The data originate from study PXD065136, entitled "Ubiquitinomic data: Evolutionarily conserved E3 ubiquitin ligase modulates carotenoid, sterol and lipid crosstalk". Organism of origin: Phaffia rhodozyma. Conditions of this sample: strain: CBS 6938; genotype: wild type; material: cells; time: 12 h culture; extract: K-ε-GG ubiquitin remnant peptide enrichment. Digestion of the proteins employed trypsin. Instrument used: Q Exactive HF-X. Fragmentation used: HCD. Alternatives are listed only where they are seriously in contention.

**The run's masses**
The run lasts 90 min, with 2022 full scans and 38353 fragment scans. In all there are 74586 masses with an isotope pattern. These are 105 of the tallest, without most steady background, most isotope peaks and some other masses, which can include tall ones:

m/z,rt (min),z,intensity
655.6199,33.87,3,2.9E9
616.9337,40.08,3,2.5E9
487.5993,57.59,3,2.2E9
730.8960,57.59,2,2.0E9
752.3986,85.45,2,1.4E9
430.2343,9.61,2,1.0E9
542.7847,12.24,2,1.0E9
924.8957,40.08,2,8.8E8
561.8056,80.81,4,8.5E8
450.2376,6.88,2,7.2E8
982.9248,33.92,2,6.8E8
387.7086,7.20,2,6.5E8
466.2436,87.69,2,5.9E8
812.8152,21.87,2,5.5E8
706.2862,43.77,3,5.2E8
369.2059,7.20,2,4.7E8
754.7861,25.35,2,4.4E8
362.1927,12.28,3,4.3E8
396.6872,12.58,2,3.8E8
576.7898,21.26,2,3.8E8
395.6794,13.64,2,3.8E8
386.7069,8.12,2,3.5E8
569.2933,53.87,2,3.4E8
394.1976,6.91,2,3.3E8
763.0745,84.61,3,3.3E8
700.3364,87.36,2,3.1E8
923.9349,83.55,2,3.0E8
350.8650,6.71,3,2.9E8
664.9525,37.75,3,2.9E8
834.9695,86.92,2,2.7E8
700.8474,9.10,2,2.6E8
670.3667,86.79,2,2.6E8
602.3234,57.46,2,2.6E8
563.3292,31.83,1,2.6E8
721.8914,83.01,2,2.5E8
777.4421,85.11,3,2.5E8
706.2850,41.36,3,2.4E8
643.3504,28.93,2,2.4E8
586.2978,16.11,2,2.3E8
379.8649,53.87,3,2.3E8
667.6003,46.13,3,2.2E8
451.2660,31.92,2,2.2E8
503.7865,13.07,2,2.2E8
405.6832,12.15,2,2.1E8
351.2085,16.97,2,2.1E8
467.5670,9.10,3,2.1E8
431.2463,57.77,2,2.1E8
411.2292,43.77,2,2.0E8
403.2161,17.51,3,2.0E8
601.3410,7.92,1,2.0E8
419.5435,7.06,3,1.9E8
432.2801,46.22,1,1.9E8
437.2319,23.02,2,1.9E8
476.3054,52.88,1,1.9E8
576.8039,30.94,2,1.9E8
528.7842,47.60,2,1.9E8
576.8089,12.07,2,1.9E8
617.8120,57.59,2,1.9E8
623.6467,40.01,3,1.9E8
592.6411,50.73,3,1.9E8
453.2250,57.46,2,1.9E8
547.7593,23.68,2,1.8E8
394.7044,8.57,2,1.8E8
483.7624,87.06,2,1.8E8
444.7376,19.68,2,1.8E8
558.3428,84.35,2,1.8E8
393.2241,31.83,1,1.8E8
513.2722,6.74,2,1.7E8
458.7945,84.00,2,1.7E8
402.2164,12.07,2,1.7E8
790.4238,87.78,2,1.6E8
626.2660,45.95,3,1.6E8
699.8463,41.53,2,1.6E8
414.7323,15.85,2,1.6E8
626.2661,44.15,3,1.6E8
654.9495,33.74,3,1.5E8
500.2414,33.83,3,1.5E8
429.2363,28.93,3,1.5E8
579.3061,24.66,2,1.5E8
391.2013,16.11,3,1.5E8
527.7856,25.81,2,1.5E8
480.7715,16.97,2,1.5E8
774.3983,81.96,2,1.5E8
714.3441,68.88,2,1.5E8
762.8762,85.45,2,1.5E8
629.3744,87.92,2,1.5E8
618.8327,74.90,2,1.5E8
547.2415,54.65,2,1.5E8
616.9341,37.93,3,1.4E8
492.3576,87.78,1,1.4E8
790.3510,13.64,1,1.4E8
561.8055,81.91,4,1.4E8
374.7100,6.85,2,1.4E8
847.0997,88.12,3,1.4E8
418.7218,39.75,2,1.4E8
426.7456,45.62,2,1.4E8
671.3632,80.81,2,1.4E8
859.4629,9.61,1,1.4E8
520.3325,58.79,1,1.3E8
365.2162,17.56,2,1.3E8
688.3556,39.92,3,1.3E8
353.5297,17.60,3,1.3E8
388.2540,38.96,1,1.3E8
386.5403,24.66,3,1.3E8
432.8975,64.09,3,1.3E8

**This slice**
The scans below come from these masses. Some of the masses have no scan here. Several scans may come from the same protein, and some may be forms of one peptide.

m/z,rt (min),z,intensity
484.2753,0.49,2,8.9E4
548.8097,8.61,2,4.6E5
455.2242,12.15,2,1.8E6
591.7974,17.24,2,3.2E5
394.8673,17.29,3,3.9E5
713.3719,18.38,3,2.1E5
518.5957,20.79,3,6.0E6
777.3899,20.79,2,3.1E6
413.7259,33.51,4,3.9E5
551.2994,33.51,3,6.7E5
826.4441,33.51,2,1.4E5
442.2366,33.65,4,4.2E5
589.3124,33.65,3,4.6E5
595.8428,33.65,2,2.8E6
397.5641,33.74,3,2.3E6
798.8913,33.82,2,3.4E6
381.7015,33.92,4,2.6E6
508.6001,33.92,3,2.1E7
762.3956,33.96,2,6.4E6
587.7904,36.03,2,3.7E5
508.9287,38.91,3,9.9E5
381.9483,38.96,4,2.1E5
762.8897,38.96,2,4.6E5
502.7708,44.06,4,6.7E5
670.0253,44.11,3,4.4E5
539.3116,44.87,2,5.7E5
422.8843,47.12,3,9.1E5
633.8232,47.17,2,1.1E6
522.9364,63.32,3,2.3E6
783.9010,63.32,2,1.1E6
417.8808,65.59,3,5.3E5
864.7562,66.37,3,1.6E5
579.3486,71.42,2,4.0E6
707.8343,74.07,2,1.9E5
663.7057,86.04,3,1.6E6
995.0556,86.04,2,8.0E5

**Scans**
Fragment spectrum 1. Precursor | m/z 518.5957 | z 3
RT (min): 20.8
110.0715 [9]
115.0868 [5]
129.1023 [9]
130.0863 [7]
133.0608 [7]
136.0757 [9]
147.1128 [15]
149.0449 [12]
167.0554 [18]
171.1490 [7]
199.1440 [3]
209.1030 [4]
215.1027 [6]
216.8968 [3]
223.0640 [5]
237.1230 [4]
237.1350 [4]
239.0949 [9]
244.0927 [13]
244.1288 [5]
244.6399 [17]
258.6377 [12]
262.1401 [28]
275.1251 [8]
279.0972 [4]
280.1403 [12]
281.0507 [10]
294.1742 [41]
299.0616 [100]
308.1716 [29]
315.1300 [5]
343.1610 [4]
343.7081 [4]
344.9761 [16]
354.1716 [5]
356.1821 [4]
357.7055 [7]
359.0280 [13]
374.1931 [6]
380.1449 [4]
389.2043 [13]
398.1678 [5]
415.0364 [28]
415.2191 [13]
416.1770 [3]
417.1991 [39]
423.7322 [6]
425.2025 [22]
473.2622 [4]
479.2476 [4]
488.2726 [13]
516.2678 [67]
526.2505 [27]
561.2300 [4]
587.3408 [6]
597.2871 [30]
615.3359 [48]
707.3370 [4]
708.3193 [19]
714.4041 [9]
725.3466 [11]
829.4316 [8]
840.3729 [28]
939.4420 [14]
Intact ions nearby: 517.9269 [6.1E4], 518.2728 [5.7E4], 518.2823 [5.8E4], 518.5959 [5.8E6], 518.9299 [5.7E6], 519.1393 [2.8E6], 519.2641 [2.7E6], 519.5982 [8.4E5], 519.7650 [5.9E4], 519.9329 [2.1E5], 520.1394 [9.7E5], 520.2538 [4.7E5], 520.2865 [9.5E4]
Suggested sequence: AAHHVVVDQATYDK, probability 0.99
Fragment ions: 516.2678: b5+, 615.3359: b6+, 417.1991: b4+, 597.2871: y5+, 308.1716: b6++, 262.1401: y2+, 840.3729: y7+, 526.2505: y4+, 425.2025: y3+, 708.3193: y6-NH3+, 147.1128: y1+, 939.4420: y8+, 389.2043: a4+, 488.2726: a5+, 244.0927: DQ internal, 415.2191: b8++, 280.1403: b3+, 258.6377: b5++, 725.3466: y6+, 136.0757: imm Y, 110.0715: imm H, 714.4041: b7+, 129.1023: y1-H2O+, 829.4316: b8+, 275.1251: HH internal, 171.1490: VV-CO internal, 357.7055: b7++, 130.0863: y1-NH3+, 215.1027: VD internal, 587.3408: a6+, 374.1931: HHV internal, 115.0868: a2+, 244.1288: y2-H2O+, 354.1716: y6-H2O++, 315.1300: DQA internal, 343.1610: VDQ internal, 380.1449: TYD internal, 707.3370: y6-H2O+, 473.2622: HHVV internal, 279.0972: YD internal, 479.2476: b9++, 209.1030: b4++, 237.1350: HV internal, 416.1770: DQAT internal, 199.1440: VV internal

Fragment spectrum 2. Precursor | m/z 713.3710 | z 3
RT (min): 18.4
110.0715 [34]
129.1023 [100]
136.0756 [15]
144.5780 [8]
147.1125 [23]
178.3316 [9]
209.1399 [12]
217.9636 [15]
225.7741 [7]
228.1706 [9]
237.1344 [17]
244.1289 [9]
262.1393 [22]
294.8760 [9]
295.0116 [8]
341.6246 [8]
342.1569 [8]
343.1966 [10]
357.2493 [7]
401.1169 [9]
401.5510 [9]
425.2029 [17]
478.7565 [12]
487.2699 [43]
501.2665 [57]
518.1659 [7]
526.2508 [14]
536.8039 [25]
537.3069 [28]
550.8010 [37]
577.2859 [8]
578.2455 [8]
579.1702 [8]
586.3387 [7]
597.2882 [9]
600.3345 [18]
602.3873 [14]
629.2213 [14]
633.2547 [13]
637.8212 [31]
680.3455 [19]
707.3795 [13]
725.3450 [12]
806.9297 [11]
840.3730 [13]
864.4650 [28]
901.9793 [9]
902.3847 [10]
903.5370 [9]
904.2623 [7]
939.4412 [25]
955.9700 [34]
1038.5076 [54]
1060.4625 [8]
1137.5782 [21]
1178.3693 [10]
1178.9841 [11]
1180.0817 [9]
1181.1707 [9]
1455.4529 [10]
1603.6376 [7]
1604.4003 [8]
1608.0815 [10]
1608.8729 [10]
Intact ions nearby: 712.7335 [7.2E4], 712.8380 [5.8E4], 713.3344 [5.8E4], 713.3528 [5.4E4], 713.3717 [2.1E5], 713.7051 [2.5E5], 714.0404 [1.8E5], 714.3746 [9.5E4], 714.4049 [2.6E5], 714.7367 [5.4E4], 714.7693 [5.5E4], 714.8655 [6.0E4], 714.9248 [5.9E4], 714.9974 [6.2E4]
Compared with scan 1, the neutral mass is about 584.33 Da heavier. The peaks in common include that scan's y1+, y2+, y3+, y4+, y5+, y6+, y7+ and y8+. Moved by the same mass, divided by the ion's charge: that scan's b3+ to 864.4650 (b7+ here), b4++ to 501.2665 (b8++ here), b5++ to 550.8010 (b9++ here), b6++ to 600.3345 (b10++ here), b8++ to 707.3795 (b12++ here).
Suggested sequence: VKDK[GG]AAHHVVVDQATYDK, probability 0.99
Fragment ions: 129.1023: y1-H2O+, 501.2665: b8++, 1038.5076: y9+, 550.8010: b9++, 110.0715: imm H, 955.9700: y16++, 637.8212: y11++, 864.4650: b7+, 939.4412: y8+, 147.1125: y1+, 262.1393: y2+, 1137.5782: y10+, 680.3455: y17+++, 600.3345: b10++, 237.1344: HV internal, 425.2029: y3+, 136.0756: imm Y, 526.2508: y4+, 707.3795: b12++, 840.3730: y7+, 725.3450: y6+, 209.1399: HV-CO internal, 806.9297: b14++, 343.1966: b3+, 244.1289: y2-H2O+, 597.2882: y5+, 228.1706: b2+

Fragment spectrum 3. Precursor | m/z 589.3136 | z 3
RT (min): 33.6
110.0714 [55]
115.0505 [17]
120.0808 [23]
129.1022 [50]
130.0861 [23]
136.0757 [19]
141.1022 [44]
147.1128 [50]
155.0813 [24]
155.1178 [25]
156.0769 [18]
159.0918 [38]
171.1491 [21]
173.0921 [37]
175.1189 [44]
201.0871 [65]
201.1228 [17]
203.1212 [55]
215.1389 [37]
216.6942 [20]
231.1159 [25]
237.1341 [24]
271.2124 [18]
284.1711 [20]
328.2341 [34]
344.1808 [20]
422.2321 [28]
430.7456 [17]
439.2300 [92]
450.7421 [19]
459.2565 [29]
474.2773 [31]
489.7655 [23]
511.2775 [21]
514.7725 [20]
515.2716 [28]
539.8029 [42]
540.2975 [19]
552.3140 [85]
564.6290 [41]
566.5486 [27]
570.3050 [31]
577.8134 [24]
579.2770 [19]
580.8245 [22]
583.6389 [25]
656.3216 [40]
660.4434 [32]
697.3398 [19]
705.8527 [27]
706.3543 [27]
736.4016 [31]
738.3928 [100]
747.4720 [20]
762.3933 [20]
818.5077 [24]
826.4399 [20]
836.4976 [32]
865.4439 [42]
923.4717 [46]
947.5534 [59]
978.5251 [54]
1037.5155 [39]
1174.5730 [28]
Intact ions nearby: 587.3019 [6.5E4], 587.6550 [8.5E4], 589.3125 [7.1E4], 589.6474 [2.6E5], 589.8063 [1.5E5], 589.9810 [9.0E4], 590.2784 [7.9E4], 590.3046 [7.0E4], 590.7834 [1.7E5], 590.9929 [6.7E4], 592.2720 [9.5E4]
Suggested sequence: K[GG]IVHHNGQWIYTR, probability 0.99
Fragment ions: 738.3928: y5+, 439.2300: y3+, 552.3140: y4+, 110.0714: imm H, 923.4717: y7+, 175.1189: y1+, 656.3216: y10++, 1037.5155: y8+, 159.0918: imm W, 328.2341: a2+, 1174.5730: y9+, 422.2321: b6++, 706.3543: y11++ 13C, 705.8527: y11++, 583.6389: precursor-NH3+++, 762.3933: y12++, 514.7725: b8++, 697.3398: y11-NH3++, 136.0757: imm Y, 579.2770: y9-NH3++, 450.7421: b7++

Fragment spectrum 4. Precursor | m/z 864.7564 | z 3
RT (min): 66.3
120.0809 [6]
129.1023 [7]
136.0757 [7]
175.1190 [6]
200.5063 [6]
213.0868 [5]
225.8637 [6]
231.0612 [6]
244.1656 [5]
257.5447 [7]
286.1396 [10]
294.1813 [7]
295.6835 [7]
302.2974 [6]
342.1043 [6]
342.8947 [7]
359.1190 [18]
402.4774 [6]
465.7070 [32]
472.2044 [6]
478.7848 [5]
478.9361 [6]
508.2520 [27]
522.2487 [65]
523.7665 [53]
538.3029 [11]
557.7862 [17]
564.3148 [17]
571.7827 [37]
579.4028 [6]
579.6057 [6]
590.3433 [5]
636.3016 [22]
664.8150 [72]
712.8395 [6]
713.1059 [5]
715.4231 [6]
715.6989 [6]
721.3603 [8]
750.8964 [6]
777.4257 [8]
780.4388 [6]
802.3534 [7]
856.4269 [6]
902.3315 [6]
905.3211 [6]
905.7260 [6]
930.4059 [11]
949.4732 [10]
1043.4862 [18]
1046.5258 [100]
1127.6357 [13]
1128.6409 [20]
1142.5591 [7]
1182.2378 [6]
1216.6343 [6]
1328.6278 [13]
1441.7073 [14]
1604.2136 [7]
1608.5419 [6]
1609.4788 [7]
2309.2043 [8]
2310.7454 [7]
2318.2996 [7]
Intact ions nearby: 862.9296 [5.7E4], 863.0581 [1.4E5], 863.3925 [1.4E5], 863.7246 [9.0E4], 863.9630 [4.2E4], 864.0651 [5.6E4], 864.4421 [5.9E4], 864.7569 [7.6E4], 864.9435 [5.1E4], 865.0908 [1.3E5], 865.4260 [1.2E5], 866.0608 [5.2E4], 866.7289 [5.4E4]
Suggested sequence: none found

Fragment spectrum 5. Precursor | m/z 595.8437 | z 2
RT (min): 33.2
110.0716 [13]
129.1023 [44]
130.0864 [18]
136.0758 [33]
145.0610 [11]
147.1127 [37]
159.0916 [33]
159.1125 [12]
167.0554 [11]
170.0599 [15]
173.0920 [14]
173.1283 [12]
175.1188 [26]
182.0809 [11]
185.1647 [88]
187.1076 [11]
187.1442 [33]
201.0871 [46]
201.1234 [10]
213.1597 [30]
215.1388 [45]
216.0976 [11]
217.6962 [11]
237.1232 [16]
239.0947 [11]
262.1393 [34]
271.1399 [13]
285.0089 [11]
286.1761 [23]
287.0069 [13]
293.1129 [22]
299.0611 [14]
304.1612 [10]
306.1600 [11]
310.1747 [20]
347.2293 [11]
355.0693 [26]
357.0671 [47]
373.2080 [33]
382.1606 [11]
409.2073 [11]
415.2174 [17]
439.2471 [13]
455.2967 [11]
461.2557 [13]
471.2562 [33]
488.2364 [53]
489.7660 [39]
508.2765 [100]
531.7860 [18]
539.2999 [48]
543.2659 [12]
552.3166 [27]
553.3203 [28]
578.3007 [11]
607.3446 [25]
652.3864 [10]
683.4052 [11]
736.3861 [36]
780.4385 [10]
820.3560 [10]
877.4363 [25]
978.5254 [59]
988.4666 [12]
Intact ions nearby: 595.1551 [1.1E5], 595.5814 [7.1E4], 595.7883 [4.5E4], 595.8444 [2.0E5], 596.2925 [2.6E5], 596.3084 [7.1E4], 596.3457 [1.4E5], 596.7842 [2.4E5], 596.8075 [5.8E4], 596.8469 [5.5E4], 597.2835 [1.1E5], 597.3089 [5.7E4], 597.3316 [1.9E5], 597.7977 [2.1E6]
Suggested sequence: IVK[GG]EVPTYK, probability 0.99
Fragment ions: 508.2765: y4+, 185.1647: a2+, 978.5254: y7+, 539.2999: y8++, 129.1023: y1-H2O+, 489.7660: y7++, 147.1127: y1+, 736.3861: y6+, 471.2562: VK[GG]E internal, 136.0758: imm Y, 213.1597: b2+, 607.3446: y5+, 310.1747: y2+, 130.0864: y1-NH3+, 455.2967: b3+, 683.4052: b5+

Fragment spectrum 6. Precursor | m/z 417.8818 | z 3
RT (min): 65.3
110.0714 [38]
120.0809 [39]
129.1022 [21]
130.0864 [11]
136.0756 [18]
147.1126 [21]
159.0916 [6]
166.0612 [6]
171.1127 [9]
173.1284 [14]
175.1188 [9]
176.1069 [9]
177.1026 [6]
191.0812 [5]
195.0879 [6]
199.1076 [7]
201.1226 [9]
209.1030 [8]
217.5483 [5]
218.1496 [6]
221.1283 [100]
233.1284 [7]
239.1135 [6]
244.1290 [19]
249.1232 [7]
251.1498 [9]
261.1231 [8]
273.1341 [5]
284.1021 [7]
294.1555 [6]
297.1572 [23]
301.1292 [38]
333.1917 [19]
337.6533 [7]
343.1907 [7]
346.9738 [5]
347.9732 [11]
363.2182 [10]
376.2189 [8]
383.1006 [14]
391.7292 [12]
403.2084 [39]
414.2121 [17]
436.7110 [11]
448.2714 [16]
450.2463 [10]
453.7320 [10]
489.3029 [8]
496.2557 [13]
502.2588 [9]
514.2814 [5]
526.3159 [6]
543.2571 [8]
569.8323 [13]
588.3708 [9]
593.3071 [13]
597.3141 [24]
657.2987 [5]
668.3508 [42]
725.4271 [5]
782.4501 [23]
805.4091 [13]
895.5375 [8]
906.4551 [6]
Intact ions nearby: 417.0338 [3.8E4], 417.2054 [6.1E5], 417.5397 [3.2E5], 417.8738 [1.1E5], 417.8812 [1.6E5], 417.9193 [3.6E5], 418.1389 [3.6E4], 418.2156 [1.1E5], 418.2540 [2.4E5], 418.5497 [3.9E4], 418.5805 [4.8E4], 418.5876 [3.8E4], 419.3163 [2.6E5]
Suggested sequence: TFPTHAFFQR, probability 0.99
Fragment ions: 221.1283: a2+, 668.3508: y5+, 120.0809: imm F, 403.2084: y6++, 110.0714: imm H, 597.3141: y4+, 805.4091: y6+, 453.7320: y7++, 450.2463: y3+, 175.1188: y1+, 502.2588: y8++, 249.1232: b2+, 906.4551: y7+

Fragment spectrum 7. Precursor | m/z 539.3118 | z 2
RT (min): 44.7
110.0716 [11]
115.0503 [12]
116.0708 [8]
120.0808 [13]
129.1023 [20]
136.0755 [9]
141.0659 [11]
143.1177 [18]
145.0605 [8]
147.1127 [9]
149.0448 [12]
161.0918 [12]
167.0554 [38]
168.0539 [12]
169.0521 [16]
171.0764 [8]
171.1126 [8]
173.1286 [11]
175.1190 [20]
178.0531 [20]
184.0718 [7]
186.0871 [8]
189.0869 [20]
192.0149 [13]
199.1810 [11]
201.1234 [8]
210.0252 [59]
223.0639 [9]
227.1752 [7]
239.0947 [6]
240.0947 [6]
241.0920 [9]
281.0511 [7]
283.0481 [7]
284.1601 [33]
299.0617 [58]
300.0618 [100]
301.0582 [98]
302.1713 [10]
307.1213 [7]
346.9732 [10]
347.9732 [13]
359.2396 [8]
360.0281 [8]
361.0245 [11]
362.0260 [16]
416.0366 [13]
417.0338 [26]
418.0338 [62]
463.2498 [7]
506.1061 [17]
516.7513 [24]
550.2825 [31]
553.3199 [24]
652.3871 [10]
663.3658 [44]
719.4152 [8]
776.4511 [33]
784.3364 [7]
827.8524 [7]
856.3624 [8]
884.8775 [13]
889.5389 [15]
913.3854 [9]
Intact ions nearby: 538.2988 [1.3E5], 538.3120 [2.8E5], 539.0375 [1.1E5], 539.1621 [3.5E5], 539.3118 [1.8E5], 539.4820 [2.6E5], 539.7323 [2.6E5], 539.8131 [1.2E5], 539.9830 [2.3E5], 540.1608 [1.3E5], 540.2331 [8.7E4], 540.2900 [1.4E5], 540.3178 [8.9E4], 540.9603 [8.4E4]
Suggested sequence: TSLLLSNTTK, probability 0.99
Fragment ions: 663.3658: y6+, 776.4511: y7+, 284.1601: b3-H2O+, 550.2825: y5+, 129.1023: y1-H2O+, 189.0869: b2+, 889.5389: y8+, 161.0918: a2+, 302.1713: b3+, 147.1127: y1+, 171.0764: b2-H2O+, 463.2498: y4+

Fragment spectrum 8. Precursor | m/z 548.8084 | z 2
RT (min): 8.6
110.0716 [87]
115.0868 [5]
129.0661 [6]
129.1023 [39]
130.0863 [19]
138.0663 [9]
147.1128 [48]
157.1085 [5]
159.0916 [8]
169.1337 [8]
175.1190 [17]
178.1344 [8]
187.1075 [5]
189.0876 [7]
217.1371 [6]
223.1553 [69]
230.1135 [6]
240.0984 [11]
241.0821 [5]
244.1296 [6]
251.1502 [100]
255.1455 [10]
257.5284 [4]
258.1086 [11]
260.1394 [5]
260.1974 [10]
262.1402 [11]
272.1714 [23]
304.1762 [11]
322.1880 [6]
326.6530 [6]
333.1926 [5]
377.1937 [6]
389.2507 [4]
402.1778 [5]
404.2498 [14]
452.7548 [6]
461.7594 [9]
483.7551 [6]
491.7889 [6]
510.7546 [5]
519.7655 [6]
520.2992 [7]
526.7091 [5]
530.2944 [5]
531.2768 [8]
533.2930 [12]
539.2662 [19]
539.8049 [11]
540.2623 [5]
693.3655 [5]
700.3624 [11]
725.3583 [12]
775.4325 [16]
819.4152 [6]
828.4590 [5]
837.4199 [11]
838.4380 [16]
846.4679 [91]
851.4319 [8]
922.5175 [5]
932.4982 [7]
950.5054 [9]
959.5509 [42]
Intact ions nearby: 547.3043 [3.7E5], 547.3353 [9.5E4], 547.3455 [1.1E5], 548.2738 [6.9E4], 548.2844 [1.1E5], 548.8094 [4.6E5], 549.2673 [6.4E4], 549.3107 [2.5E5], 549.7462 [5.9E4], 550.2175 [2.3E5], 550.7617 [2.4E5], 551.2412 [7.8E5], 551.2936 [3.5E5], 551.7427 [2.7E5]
Suggested sequence: HLAK[GG]EGSIK, probability 0.99
Fragment ions: 251.1502: b2+, 846.4679: y7+, 110.0716: imm H, 223.1553: a2+, 147.1128: y1+, 959.5509: y8+, 129.1023: y1-H2O+, 130.0863: y1-NH3+, 775.4325: y6+, 404.2498: y4+, 533.2930: y5+, 837.4199: b7+, 304.1762: b3-H2O+, 539.8049: precursor-H2O++, 260.1974: y2+, 950.5054: b8+, 932.4982: b8-H2O+, 322.1880: b3+, 819.4152: b7-H2O+, 828.4590: y7-H2O+, 693.3655: b5+

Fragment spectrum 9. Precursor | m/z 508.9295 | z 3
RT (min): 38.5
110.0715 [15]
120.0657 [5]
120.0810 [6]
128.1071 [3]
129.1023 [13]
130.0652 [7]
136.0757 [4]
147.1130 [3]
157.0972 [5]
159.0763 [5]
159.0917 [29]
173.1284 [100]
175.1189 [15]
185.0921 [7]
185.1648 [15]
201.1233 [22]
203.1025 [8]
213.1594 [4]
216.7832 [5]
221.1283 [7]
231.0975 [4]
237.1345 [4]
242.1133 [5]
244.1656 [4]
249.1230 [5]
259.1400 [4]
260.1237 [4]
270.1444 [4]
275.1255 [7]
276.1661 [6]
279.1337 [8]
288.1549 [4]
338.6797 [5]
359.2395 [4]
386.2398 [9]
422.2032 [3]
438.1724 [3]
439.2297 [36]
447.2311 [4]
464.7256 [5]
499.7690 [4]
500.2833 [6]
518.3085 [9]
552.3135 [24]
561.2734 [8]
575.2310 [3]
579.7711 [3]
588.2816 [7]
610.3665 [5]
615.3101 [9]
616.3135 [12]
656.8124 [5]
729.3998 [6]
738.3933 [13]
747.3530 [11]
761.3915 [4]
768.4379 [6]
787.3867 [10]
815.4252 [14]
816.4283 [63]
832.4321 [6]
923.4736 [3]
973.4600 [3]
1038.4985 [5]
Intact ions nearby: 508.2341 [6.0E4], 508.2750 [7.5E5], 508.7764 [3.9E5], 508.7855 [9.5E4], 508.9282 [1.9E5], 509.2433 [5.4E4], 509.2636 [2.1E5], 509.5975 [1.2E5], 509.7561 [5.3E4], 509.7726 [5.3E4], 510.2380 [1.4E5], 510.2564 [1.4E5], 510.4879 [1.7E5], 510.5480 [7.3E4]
Relative to scan 3, this peptide measures about 241.15 Da lighter. The peaks in common include scan 3's y1+, y3+, y4+, y5+ and y7+.
Suggested sequence: IVHHN[Deamidated]GQWIYTR, probability 0.98
Fragment ions: 439.2297: y3+, 159.0917: imm W, 552.3135: y4+, 175.1189: y1+, 185.1648: a2+, 110.0715: imm H, 738.3933: y5+, 787.3867: b7+, 588.2816: y9++, 276.1661: y2+, 1038.4985: y8+, 656.8124: y10++, 136.0757: imm Y, 213.1594: b2+, 259.1400: y2-NH3+, 923.4736: y7+, 422.2032: y3-NH3+, 579.7711: y9-NH3++, 438.1724: HN[Deamidated]GQ internal, 973.4600: b8+

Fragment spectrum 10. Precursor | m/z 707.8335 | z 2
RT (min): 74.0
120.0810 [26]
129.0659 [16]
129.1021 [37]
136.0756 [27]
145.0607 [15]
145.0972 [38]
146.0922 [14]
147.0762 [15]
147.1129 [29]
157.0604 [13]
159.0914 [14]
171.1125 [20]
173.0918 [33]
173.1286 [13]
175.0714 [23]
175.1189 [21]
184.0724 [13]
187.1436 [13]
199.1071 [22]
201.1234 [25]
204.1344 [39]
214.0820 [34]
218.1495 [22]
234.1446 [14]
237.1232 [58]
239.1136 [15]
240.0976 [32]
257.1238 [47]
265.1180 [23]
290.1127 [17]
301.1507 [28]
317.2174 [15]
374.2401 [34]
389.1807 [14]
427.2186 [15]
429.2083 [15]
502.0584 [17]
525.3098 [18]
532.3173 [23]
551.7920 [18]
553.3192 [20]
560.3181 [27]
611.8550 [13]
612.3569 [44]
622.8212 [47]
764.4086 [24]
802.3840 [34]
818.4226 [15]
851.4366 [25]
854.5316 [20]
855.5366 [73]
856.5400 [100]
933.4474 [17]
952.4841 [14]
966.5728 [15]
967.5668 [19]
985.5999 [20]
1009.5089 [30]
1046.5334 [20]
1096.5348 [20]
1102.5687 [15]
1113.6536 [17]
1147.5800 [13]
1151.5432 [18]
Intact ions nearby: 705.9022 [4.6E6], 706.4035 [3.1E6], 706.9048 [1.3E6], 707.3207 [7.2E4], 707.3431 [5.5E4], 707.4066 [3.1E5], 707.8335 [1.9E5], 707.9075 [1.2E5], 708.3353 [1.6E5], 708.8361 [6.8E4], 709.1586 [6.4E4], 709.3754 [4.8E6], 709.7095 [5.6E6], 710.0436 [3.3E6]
Suggested sequence: SSGSSGTSGFWGLGK, probability 0.99
Fragment ions: 204.1344: y2+, 129.1021: y1-H2O+, 374.2401: y4+, 214.0820: b3-H2O+, 1009.5089: y10+, 147.1129: y1+, 560.3181: y5+, 120.0810: imm F, 851.4366: y8+, 764.4086: y7+, 175.0714: b2+, 1096.5348: y11+, 147.0762: a2+, 317.2174: y3+, 159.0914: imm W, 952.4841: y9+, 157.0604: b2-H2O+

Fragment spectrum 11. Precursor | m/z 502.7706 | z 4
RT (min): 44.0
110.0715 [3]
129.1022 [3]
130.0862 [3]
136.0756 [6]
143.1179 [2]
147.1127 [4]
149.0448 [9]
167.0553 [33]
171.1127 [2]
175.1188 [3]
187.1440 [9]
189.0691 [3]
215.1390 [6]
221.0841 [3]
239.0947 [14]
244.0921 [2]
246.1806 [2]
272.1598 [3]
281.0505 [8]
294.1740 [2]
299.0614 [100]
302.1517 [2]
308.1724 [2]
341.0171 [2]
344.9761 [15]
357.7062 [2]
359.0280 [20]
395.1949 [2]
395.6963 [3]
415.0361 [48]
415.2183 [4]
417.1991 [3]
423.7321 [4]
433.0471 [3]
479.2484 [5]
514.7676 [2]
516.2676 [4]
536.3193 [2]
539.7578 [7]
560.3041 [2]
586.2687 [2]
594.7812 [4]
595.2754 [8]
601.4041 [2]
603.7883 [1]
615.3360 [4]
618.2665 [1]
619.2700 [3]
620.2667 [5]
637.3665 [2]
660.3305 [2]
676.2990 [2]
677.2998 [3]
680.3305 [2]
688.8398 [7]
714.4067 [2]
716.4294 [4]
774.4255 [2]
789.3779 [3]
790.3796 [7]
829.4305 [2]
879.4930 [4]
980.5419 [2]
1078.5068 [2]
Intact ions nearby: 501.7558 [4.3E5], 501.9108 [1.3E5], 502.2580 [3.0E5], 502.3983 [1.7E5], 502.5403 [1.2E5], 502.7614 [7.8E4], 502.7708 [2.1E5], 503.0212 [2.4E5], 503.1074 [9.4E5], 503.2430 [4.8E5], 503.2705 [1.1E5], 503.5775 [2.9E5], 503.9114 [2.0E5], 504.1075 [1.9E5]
Against scan 1, this peptide measures about 454.29 Da heavier. The peaks in common include scan 1's b6+, b6++, b7+, b7++, b8+, b8++, b9++ and y1+. Shifted by that mass: that scan's y2+ to 716.4294 (y5+ here), y3+ to 879.4930 (y6+ here), y4+ to 980.5419 (y7+ here).
Suggested sequence: AAHHVVVDQATYDK[GG]IVK, probability 0.90
Fragment ions: 136.0756: imm Y, 479.2484: b9++, 147.1127: y1+, 716.4294: y5+, 516.2676: b5+, 615.3360: b6+, 415.2183: b8++, 879.4930: y6+, 110.0715: imm H, 129.1022: y1-H2O+, 417.1991: b4+, 130.0862: y1-NH3+, 714.4067: b7+, 246.1806: y2+, 829.4305: b8+, 357.7062: b7++, 601.4041: y4+, 308.1724: b6++, 514.7676: b10++, 980.5419: y7+
Further peaks fit a co-eluting peptide: MGLQSGC[Carbamidomethyl]HTYVVR [z=3] - 175.1188: y1+, 189.0691: b2+, 302.1517: b3+, 536.3193: y4+, 637.3665: y5+, 774.4255: y6+, 1078.5068: y9+

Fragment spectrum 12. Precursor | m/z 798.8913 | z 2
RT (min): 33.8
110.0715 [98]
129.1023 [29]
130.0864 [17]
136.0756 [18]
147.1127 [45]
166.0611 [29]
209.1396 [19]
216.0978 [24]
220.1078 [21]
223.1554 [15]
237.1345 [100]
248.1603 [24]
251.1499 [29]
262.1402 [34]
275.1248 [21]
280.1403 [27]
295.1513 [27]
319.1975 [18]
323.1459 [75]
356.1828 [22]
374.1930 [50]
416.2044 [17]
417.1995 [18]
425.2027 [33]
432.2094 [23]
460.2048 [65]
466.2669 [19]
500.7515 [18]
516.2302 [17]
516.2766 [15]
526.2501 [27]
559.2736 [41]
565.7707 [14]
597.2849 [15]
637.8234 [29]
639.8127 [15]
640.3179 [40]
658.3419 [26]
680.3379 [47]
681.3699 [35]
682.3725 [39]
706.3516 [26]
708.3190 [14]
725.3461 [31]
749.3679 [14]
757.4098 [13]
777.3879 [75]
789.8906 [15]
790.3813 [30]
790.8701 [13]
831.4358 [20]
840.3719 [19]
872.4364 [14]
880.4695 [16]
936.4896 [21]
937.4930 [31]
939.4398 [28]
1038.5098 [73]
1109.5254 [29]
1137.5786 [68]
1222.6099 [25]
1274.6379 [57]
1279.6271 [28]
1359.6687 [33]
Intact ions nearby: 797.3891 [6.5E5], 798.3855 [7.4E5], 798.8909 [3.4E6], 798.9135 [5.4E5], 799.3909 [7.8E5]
Relative to scan 1, the neutral mass is about 43.00 Da heavier. Recurring here: scan 1's y1+, y2+, y3+, y4+, y5+, y6+, y7+ and y8+. Shifted by that mass: scan 1's b3+ to 323.1459, b4+ to 460.2048, b5+ to 559.2736, b6+ to 658.3419, b7+ to 757.4098.
Suggested sequence: [Carbamyl]-AAHHVVVDQATYDK, probability 0.85; else something else, probability 0.15
Fragment ions: 237.1345: HV internal, 110.0715: imm H, 323.1459: b3+, 1038.5098: y9+, 1137.5786: y10+, 460.2048: b4+, 1274.6379: y11+, 374.1930: HHV internal, 147.1127: y1+, 559.2736: b5+, 262.1402: y2+, 425.2027: y3+, 725.3461: y6+, 790.3813: precursor-NH3++, 637.8234: y11++, 129.1023: y1-H2O+, 939.4398: y8+, 295.1513: a3+, 526.2501: y4+, 658.3419: b6+, 706.3516: y12++, 432.2094: a4+, 275.1248: HH internal, 840.3719: y7+, 209.1396: HV-CO internal, 500.7515: b9++, 136.0756: imm Y, 130.0864: y1-NH3+, 789.8906: precursor-H2O++, 597.2849: y5+, 872.4364: b8+, 708.3190: y6-NH3+, 757.4098: b7+

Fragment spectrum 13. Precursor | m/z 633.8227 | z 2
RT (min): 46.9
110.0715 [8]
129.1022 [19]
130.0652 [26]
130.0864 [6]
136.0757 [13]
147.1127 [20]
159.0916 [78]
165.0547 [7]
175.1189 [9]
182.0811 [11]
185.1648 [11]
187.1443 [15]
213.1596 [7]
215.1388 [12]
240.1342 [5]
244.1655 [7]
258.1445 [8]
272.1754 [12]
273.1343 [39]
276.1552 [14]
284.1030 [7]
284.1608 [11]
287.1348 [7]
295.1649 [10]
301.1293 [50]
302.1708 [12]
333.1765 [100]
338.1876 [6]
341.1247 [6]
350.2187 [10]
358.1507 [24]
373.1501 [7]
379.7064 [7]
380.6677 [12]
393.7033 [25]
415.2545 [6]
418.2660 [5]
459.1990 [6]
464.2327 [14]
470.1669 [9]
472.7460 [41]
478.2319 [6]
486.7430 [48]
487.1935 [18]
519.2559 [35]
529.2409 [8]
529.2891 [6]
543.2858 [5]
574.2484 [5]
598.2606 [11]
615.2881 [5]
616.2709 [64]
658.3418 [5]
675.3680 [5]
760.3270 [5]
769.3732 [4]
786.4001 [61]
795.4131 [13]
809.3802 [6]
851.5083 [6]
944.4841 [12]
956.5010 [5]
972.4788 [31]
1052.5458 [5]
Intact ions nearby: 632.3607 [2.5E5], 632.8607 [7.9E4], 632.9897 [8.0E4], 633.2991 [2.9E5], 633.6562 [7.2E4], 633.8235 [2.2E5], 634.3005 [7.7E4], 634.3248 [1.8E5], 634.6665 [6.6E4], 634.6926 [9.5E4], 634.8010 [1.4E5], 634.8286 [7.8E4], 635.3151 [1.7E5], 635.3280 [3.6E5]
Suggested sequence: IVHHNGQWIY, probability 0.99
Fragment ions: 159.0916: imm W, 786.4001: b7+, 486.7430: b8++, 972.4788: b8+, 393.7033: b7++, 136.0757: imm Y, 944.4841: a8+, 185.1648: a2+, 182.0811: y1+, 295.1649: y2+, 350.2187: b3+, 110.0715: imm H, 213.1596: b2+, 478.2319: b8-NH3++, 543.2858: b9++, 658.3418: b6+, 769.3732: b7-NH3+

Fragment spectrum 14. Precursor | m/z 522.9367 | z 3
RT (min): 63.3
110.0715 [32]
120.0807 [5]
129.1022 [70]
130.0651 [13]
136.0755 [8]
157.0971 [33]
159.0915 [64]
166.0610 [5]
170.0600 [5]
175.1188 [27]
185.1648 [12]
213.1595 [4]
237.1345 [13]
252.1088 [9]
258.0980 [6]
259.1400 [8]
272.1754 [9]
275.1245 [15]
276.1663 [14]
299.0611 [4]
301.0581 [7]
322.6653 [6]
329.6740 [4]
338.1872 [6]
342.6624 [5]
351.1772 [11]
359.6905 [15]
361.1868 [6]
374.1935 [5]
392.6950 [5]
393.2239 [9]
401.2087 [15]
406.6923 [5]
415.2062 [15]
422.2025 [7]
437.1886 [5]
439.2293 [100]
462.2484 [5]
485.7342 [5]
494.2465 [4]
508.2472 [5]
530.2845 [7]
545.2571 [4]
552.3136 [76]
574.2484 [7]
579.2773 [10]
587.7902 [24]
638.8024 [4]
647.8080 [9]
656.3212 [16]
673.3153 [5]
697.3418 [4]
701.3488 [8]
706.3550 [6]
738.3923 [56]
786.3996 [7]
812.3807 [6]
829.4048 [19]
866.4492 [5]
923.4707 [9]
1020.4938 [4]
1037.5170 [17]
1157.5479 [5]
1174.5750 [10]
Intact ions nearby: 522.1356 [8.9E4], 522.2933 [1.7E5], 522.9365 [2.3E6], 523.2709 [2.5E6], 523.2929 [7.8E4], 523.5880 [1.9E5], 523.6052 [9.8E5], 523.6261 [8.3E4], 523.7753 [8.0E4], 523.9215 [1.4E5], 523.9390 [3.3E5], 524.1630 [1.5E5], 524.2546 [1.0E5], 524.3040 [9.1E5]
Relative to scan 9, this peptide measures about 42.02 Da heavier. Shared peaks include that scan's y1+, y2+, y3+, y4+, y5+ and y7+. Shifted by that mass: that scan's b7+ to 829.4048.
Suggested sequence: [Carbamyl]-IVHHNGQWIYTR, probability 0.90
Fragment ions: 439.2293: y3+, 552.3136: y4+, 129.1022: a1+, 159.0915: imm W, 738.3923: y5+, 157.0971: b1+, 110.0715: imm H, 175.1188: y1+, 587.7902: y9++, 829.4048: b7+, 1037.5170: y8+, 656.3212: y10++, 415.2062: b7++, 275.1245: HH internal, 276.1663: y2+, 237.1345: VH internal, 351.1772: b6++, 1174.5750: y9+, 579.2773: y9-NH3++, 252.1088: HN internal, 393.2239: b3+, 923.4707: y7+, 647.8080: y10-NH3++, 701.3488: b6+, 136.0755: imm Y, 259.1400: y2-NH3+, 422.2025: y3-NH3+, 530.2845: b4+, 322.6653: b5++, 361.1868: y5-NH3++, 812.3807: b7-NH3+, 437.1886: HNGQ internal, 374.1935: VHH internal, 866.4492: y6+, 342.6624: b6-NH3++, 508.2472: b8++, 1157.5479: y9-NH3+, 406.6923: b7-NH3++, 1020.4938: y8-NH3+, 697.3418: y11-NH3++

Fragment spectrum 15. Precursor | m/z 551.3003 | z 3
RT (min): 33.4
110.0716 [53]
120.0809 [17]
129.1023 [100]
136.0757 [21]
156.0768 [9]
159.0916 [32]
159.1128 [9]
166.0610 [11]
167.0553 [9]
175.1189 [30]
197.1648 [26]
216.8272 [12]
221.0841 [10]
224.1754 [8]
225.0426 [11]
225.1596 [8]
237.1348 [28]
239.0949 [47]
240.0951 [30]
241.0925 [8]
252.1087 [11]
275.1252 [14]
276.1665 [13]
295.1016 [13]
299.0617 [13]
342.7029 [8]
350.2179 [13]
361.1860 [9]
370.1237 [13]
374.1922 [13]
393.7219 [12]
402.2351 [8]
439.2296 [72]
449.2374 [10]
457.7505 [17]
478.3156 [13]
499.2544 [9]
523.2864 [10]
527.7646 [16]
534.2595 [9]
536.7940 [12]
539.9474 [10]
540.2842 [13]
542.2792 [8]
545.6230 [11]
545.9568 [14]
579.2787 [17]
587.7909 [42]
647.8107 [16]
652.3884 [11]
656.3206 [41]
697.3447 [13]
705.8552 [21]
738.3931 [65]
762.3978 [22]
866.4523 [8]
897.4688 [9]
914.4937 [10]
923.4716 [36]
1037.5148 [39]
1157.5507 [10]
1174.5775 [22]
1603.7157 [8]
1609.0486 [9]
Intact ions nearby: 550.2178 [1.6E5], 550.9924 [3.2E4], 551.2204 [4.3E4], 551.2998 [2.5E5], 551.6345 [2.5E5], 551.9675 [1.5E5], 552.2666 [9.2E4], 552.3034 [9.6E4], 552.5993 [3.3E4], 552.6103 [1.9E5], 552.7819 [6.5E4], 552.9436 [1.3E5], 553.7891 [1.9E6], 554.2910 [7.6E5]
Relative to scan 3, the neutral mass is about 114.04 Da lighter. The peaks in common include that scan's y3+, y5+, y7+, y8+, y9+, y10++, y11++ and y12++. Shifted by that mass, divided by the ion's charge: scan 3's b7++ to 393.7219, b8++ to 457.7505.
Suggested sequence: KIVHHNGQWIYTR, probability 0.99
Fragment ions: 439.2296: y3+, 738.3931: y5+, 110.0716: imm H, 587.7909: y9++, 656.3206: y10++, 1037.5148: y8+, 923.4716: y7+, 159.0916: imm W, 175.1189: y1+, 237.1348: VH internal, 1174.5775: y9+, 762.3978: y12++, 705.8552: y11++, 136.0757: imm Y, 457.7505: b8++, 579.2787: y9-NH3++, 647.8107: y10-NH3++, 545.9568: precursor-NH3+++ 13C, 275.1252: HH internal, 478.3156: b4+, 350.2179: IVH internal, 374.1922: VHH internal, 276.1665: y2+, 697.3447: y11-NH3++, 393.7219: b7++, 545.6230: precursor-NH3+++, 252.1087: HN internal, 914.4937: b8+, 1157.5507: y9-NH3+, 449.2374: b8-NH3++, 897.4688: b8-NH3+, 361.1860: y5-NH3++, 866.4523: y6+, 542.2792: b9-NH3++, 225.1596: b2-NH3+, 224.1754: b2-H2O+

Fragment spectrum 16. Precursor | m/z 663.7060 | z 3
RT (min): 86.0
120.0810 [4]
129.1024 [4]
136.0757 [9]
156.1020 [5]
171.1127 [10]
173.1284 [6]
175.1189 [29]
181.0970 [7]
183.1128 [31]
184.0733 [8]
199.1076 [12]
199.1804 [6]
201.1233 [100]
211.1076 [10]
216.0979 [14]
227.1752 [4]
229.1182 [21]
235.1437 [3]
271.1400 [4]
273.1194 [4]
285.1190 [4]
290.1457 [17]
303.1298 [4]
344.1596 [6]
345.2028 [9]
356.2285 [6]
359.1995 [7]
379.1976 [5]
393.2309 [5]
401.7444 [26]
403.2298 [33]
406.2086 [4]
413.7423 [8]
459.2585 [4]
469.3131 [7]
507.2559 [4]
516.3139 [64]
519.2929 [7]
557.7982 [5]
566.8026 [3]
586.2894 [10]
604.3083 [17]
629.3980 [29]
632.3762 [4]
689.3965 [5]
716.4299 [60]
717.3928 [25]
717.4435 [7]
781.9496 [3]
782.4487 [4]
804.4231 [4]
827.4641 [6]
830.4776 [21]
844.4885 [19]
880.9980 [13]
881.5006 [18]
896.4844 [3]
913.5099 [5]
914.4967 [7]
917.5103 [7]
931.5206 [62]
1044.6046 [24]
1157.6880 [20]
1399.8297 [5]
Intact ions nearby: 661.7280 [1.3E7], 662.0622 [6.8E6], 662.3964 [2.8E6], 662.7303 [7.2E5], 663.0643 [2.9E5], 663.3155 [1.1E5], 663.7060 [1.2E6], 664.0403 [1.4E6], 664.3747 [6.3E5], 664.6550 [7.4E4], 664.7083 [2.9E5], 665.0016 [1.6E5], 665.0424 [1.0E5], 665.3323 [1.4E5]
Suggested sequence: EVPTYK[GG]LISQSILIDR, probability 0.99
Fragment ions: 201.1233: a2+, 516.3139: y4+, 931.5206: y8+, 716.4299: y6+, 403.2298: y3+, 629.3980: y5+, 175.1189: y1+, 717.3928: PTYK[GG]L internal, 1044.6046: y9+, 229.1182: b2+, 830.4776: PTYK[GG]LI internal, 1157.6880: y10+, 844.4885: y7+, 881.5006: y14++ 13C, 604.3083: PTYK[GG] internal, 290.1457: y2+, 216.0979: SQ internal, 880.9980: y14++, 199.1076: PT internal, 211.1076: b2-H2O+, 171.1127: PT-CO internal, 136.0757: imm Y, 413.7423: y7-H2O++, 469.3131: K[GG]LI internal, 181.0970: PT-H2O internal, 914.4967: y8-NH3+, 519.2929: YK[GG]L internal, 199.1804: LI-CO internal, 356.2285: K[GG]L internal, 827.4641: y7-NH3+, 913.5099: y8-H2O+, 1399.8297: y11+, 285.1190: SQS-H2O internal, 782.4487: y12++ 13C, 227.1752: LI internal, 632.3762: YK[GG]LI internal, 507.2559: TYK[GG] internal, 406.2086: YK[GG] internal, 273.1194: y2-NH3+, 303.1298: SQS internal, 781.9496: y12++

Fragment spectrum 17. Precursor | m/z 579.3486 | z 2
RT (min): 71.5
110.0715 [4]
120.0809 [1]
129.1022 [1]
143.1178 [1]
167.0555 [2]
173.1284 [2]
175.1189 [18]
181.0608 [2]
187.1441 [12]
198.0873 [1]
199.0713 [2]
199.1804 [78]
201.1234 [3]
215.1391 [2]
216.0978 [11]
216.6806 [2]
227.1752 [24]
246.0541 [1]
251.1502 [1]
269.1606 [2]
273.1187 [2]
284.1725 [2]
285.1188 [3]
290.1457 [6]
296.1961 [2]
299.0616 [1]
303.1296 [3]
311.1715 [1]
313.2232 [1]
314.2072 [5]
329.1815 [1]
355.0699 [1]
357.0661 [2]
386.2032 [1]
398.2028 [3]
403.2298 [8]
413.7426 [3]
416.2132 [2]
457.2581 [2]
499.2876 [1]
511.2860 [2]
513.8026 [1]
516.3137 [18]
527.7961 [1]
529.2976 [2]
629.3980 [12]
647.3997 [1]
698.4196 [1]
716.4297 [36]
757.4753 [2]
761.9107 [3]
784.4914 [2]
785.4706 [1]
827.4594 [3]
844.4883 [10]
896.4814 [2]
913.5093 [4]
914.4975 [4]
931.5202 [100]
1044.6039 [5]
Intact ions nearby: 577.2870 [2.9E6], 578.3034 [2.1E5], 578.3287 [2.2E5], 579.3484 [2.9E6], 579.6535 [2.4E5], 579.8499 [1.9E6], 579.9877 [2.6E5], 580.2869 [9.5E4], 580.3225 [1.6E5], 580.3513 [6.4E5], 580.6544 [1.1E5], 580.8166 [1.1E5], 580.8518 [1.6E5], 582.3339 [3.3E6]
Relative to scan 16, the neutral mass is about 831.41 Da lighter. Shared peaks include scan 16's y2+, y3+, y4+, y5+, y6+, y7+, y8+ and y9+.
Suggested sequence: LISQSILIDR, probability 0.99
Fragment ions: 931.5202: y8+, 199.1804: a2+, 716.4297: y6+, 227.1752: b2+, 516.3137: y4+, 175.1189: y1+, 629.3980: y5+, 216.0978: SQ internal, 844.4883: y7+, 403.2298: y3+, 290.1457: y2+, 314.2072: b3+, 1044.6039: y9+, 913.5093: y8-H2O+, 914.4975: y8-NH3+, 285.1188: SQS-H2O internal, 827.4594: y7-NH3+, 303.1296: SQS internal, 201.1234: IS internal, 413.7426: y7-H2O++, 529.2976: b5+, 296.1961: b3-H2O+, 511.2860: b5-H2O+, 173.1284: IS-CO internal, 273.1187: y2-NH3+, 457.2581: y8-H2O++, 416.2132: ISQS internal, 698.4196: y6-H2O+, 311.1715: ISQ-H2O internal, 329.1815: ISQ internal, 386.2032: y3-NH3+, 499.2876: y4-NH3+, 198.0873: SQ-H2O internal, 513.8026: y9-H2O++

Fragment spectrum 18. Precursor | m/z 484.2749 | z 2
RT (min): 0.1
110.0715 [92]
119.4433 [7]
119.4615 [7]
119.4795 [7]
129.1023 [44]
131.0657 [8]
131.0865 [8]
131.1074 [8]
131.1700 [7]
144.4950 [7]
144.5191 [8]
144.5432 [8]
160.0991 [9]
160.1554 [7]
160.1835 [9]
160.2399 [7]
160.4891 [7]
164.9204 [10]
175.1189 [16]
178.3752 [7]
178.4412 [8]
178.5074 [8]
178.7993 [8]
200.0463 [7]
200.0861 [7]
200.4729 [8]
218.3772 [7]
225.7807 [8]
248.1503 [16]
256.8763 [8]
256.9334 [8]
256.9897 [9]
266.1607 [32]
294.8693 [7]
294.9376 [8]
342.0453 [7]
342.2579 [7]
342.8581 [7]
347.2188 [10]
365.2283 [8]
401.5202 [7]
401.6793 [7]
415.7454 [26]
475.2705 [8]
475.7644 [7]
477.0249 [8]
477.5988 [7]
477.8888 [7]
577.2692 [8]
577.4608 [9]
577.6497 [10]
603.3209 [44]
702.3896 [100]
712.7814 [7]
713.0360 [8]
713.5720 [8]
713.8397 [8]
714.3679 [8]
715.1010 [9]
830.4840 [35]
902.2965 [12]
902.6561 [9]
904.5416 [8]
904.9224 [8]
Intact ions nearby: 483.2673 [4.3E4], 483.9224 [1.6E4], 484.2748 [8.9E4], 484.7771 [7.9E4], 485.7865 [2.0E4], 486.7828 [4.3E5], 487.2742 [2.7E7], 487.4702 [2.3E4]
Suggested sequence: HKVNGSVAR, probability 0.65; else something else, probability 0.35
Fragment ions: 702.3896: y7+, 110.0715: imm H, 603.3209: y6+, 830.4840: y8+, 266.1607: b2+, 415.7454: y8++, 248.1503: b2-H2O+, 175.1189: y1+, 347.2188: b3-H2O+, 475.2705: precursor-H2O++, 365.2283: b3+, 475.7644: precursor-NH3++

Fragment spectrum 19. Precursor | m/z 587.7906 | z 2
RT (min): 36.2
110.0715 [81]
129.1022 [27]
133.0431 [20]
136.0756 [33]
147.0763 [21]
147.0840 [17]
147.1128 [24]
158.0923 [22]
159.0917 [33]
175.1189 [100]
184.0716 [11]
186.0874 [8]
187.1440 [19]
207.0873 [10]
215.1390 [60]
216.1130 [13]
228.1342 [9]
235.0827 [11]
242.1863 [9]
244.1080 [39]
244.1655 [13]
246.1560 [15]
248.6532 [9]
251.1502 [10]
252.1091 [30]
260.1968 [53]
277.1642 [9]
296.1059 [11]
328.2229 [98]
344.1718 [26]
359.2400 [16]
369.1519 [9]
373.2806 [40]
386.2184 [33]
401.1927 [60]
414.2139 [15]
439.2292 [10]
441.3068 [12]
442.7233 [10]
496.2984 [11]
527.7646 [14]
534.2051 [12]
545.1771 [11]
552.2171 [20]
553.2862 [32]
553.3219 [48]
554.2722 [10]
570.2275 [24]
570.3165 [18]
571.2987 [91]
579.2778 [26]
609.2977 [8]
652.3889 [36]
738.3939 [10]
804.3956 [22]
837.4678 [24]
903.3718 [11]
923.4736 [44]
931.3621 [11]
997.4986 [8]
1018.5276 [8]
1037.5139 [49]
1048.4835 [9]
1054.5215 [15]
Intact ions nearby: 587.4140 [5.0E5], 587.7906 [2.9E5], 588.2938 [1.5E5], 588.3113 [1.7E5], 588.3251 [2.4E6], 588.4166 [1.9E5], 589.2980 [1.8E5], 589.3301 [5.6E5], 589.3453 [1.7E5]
Against scan 15, the neutral mass is about 477.31 Da lighter. Shared peaks include scan 15's y1+, y3+, y5+, y7+ and y8+.
Suggested sequence: HNGQWIYTR, probability 0.99
Fragment ions: 175.1189: y1+, 110.0715: imm H, 1037.5139: y8+, 923.4736: y7+, 136.0756: imm Y, 159.0917: imm W, 252.1091: b2+, 579.2778: precursor-NH3++, 158.0923: y1-NH3+, 235.0827: b2-NH3+, 439.2292: y3+, 738.3939: y5+

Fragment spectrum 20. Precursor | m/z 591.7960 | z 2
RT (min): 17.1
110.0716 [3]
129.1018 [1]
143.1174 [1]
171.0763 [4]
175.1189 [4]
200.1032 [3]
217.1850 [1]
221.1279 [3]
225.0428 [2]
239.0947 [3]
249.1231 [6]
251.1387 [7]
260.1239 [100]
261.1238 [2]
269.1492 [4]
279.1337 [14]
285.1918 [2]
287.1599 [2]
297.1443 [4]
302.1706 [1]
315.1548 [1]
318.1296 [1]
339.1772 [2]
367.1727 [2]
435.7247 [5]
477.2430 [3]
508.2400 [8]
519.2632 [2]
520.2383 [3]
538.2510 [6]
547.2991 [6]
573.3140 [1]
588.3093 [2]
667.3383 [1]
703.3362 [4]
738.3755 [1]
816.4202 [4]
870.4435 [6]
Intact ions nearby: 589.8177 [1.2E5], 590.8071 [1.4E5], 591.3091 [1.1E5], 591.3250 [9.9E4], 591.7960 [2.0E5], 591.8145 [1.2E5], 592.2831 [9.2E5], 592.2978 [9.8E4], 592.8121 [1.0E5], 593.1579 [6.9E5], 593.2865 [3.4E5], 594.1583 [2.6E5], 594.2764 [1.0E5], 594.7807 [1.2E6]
Suggested sequence: TGAHLDGQVER, probability 0.90
Fragment ions: 175.1189: y1+, 703.3362: y6+, 816.4202: y7+, 477.2430: y8++, 110.0716: imm H, 588.3093: y5+, 367.1727: b4+, 339.1772: a4+

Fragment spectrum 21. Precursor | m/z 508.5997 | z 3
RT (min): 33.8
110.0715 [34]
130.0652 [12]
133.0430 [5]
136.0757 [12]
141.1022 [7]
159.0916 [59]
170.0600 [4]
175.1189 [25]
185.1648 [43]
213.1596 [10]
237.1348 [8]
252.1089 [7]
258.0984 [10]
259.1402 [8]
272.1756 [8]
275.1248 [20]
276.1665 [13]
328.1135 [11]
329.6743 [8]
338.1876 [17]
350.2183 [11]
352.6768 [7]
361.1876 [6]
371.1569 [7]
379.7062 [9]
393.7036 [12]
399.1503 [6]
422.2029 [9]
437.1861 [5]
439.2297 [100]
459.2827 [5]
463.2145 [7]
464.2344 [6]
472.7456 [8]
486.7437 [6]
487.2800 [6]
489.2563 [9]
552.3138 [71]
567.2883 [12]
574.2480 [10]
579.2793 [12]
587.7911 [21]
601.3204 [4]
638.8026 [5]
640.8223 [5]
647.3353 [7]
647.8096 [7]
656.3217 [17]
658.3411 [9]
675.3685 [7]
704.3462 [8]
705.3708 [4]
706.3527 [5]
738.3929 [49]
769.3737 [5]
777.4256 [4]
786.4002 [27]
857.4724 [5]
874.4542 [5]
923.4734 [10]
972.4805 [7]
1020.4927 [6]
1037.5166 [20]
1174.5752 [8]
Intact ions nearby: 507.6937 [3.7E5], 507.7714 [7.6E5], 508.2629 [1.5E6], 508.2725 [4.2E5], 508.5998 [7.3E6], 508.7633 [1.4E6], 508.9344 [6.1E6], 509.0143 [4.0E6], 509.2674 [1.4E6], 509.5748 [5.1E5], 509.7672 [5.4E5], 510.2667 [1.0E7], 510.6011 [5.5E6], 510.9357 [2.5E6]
Against scan 9, the neutral mass is about 0.99 Da lighter. Recurring here: scan 9's b2+, y1+, y2+, y3+, y4+, y5+ and y7+. Moved by the same mass, divided by the ion's charge: scan 9's b7+ to 786.4002, b8+ to 972.4805, y8+ to 1037.5166, y9++ to 587.7911, y10++ to 656.3217.
Suggested sequence: IVHHNGQWIYTR, probability 0.99
Fragment ions: 439.2297: y3+, 552.3138: y4+, 159.0916: imm W, 738.3929: y5+, 185.1648: a2+, 110.0715: imm H, 786.4002: b7+, 175.1189: y1+, 587.7911: y9++, 1037.5166: y8+, 275.1248: HH internal, 656.3217: y10++, 276.1665: y2+, 393.7036: b7++, 579.2793: y9-NH3++, 136.0757: imm Y, 350.2183: b3+, 923.4734: y7+, 213.1596: b2+, 658.3411: b6+, 422.2029: y3-NH3+, 237.1348: VH internal, 329.6743: b6++, 1174.5752: y9+, 259.1402: y2-NH3+, 252.1089: HN internal, 647.8096: y10-NH3++, 972.4805: b8+, 1020.4927: y8-NH3+, 486.7437: b8++, 487.2800: b4+, 361.1876: y5-NH3++, 437.1861: HNGQ internal, 459.2827: a4+, 769.3737: b7-NH3+, 601.3204: b5+

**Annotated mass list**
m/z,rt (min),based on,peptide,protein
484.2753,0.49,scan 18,HKVNGSVAR (uncertain),"40S ribosomal protein S25 (A0A0F7STQ1), if the peptide is right"
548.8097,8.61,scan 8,HLAK[GG]EGSIK,40S ribosomal protein S25 (A0A0F7STQ1)
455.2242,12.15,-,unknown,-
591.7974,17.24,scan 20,TGAHLDGQVER,GTPase-activating protein GYP5 (A0A0F7SMD7)
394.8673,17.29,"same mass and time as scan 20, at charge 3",TGAHLDGQVER,GTPase-activating protein GYP5 (A0A0F7SMD7)
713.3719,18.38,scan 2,VKDK[GG]AAHHVVVDQATYDK,40S ribosomal protein S25 (A0A0F7STQ1)
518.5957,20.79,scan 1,AAHHVVVDQATYDK,40S ribosomal protein S25 (A0A0F7STQ1)
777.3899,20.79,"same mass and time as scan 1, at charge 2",AAHHVVVDQATYDK,40S ribosomal protein S25 (A0A0F7STQ1)
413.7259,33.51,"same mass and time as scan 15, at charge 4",KIVHHNGQWIYTR,40S ribosomal protein S25 (A0A0F7STQ1)
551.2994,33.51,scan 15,KIVHHNGQWIYTR,40S ribosomal protein S25 (A0A0F7STQ1)
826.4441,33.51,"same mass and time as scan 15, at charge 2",KIVHHNGQWIYTR,40S ribosomal protein S25 (A0A0F7STQ1)
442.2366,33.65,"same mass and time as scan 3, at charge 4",K[GG]IVHHNGQWIYTR,40S ribosomal protein S25 (A0A0F7STQ1)
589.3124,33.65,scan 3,K[GG]IVHHNGQWIYTR,40S ribosomal protein S25 (A0A0F7STQ1)
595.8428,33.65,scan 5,IVK[GG]EVPTYK,40S ribosomal protein S25 (A0A0F7STQ1)
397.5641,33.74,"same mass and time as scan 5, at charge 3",IVK[GG]EVPTYK,40S ribosomal protein S25 (A0A0F7STQ1)
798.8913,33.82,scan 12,[Carbamyl]-AAHHVVVDQATYDK,40S ribosomal protein S25 (A0A0F7STQ1)
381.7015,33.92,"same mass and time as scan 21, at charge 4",IVHHNGQWIYTR,40S ribosomal protein S25 (A0A0F7STQ1)
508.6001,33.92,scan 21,IVHHNGQWIYTR,40S ribosomal protein S25 (A0A0F7STQ1)
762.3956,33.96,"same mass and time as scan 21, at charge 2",IVHHNGQWIYTR,40S ribosomal protein S25 (A0A0F7STQ1)
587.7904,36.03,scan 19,HNGQWIYTR,40S ribosomal protein S25 (A0A0F7STQ1)
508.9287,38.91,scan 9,IVHHN[Deamidated]GQWIYTR,40S ribosomal protein S25 (A0A0F7STQ1)
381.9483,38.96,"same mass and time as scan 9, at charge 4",IVHHN[Deamidated]GQWIYTR,40S ribosomal protein S25 (A0A0F7STQ1)
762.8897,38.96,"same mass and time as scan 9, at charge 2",IVHHN[Deamidated]GQWIYTR,40S ribosomal protein S25 (A0A0F7STQ1)
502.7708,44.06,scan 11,AAHHVVVDQATYDK[GG]IVK,40S ribosomal protein S25 (A0A0F7STQ1)
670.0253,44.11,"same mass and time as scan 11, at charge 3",AAHHVVVDQATYDK[GG]IVK,40S ribosomal protein S25 (A0A0F7STQ1)
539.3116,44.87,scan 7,TSLLLSNTTK,GTPase-activating protein GYP5 (A0A0F7SMD7)
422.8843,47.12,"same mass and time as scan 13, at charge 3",IVHHNGQWIY,40S ribosomal protein S25 (A0A0F7STQ1)
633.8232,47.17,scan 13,IVHHNGQWIY,40S ribosomal protein S25 (A0A0F7STQ1)
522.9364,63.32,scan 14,[Carbamyl]-IVHHNGQWIYTR,40S ribosomal protein S25 (A0A0F7STQ1)
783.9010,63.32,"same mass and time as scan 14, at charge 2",[Carbamyl]-IVHHNGQWIYTR,40S ribosomal protein S25 (A0A0F7STQ1)
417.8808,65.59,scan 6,TFPTHAFFQR,GTPase-activating protein GYP5 (A0A0F7SMD7)
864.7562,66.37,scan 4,unknown,-
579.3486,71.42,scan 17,LISQSILIDR,40S ribosomal protein S25 (A0A0F7STQ1)
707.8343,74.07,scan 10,SSGSSGTSGFWGLGK,GTPase-activating protein GYP5 (A0A0F7SMD7)
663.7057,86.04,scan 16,EVPTYK[GG]LISQSILIDR,40S ribosomal protein S25 (A0A0F7STQ1)
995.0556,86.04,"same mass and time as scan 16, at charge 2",EVPTYK[GG]LISQSILIDR,40S ribosomal protein S25 (A0A0F7STQ1)

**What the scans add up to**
- Scans 1, 2, 3, 5, 8, 9, 11, 12, 13, 14, 15, 16, 17, 19 and 21: 11 peptides of 40S ribosomal protein S25 (A0A0F7STQ1, Phaffia rhodozyma). These scans cover residues 25-61 and 75-96 of its 103 residues. Scan 18 may belong here too.
- Scans 6, 7, 10 and 20: 4 peptides of GTPase-activating protein GYP5 (A0A0F7SMD7, Phaffia rhodozyma). These scans cover residues 218-227, 292-302, 411-420 and 726-740 of its 768 residues.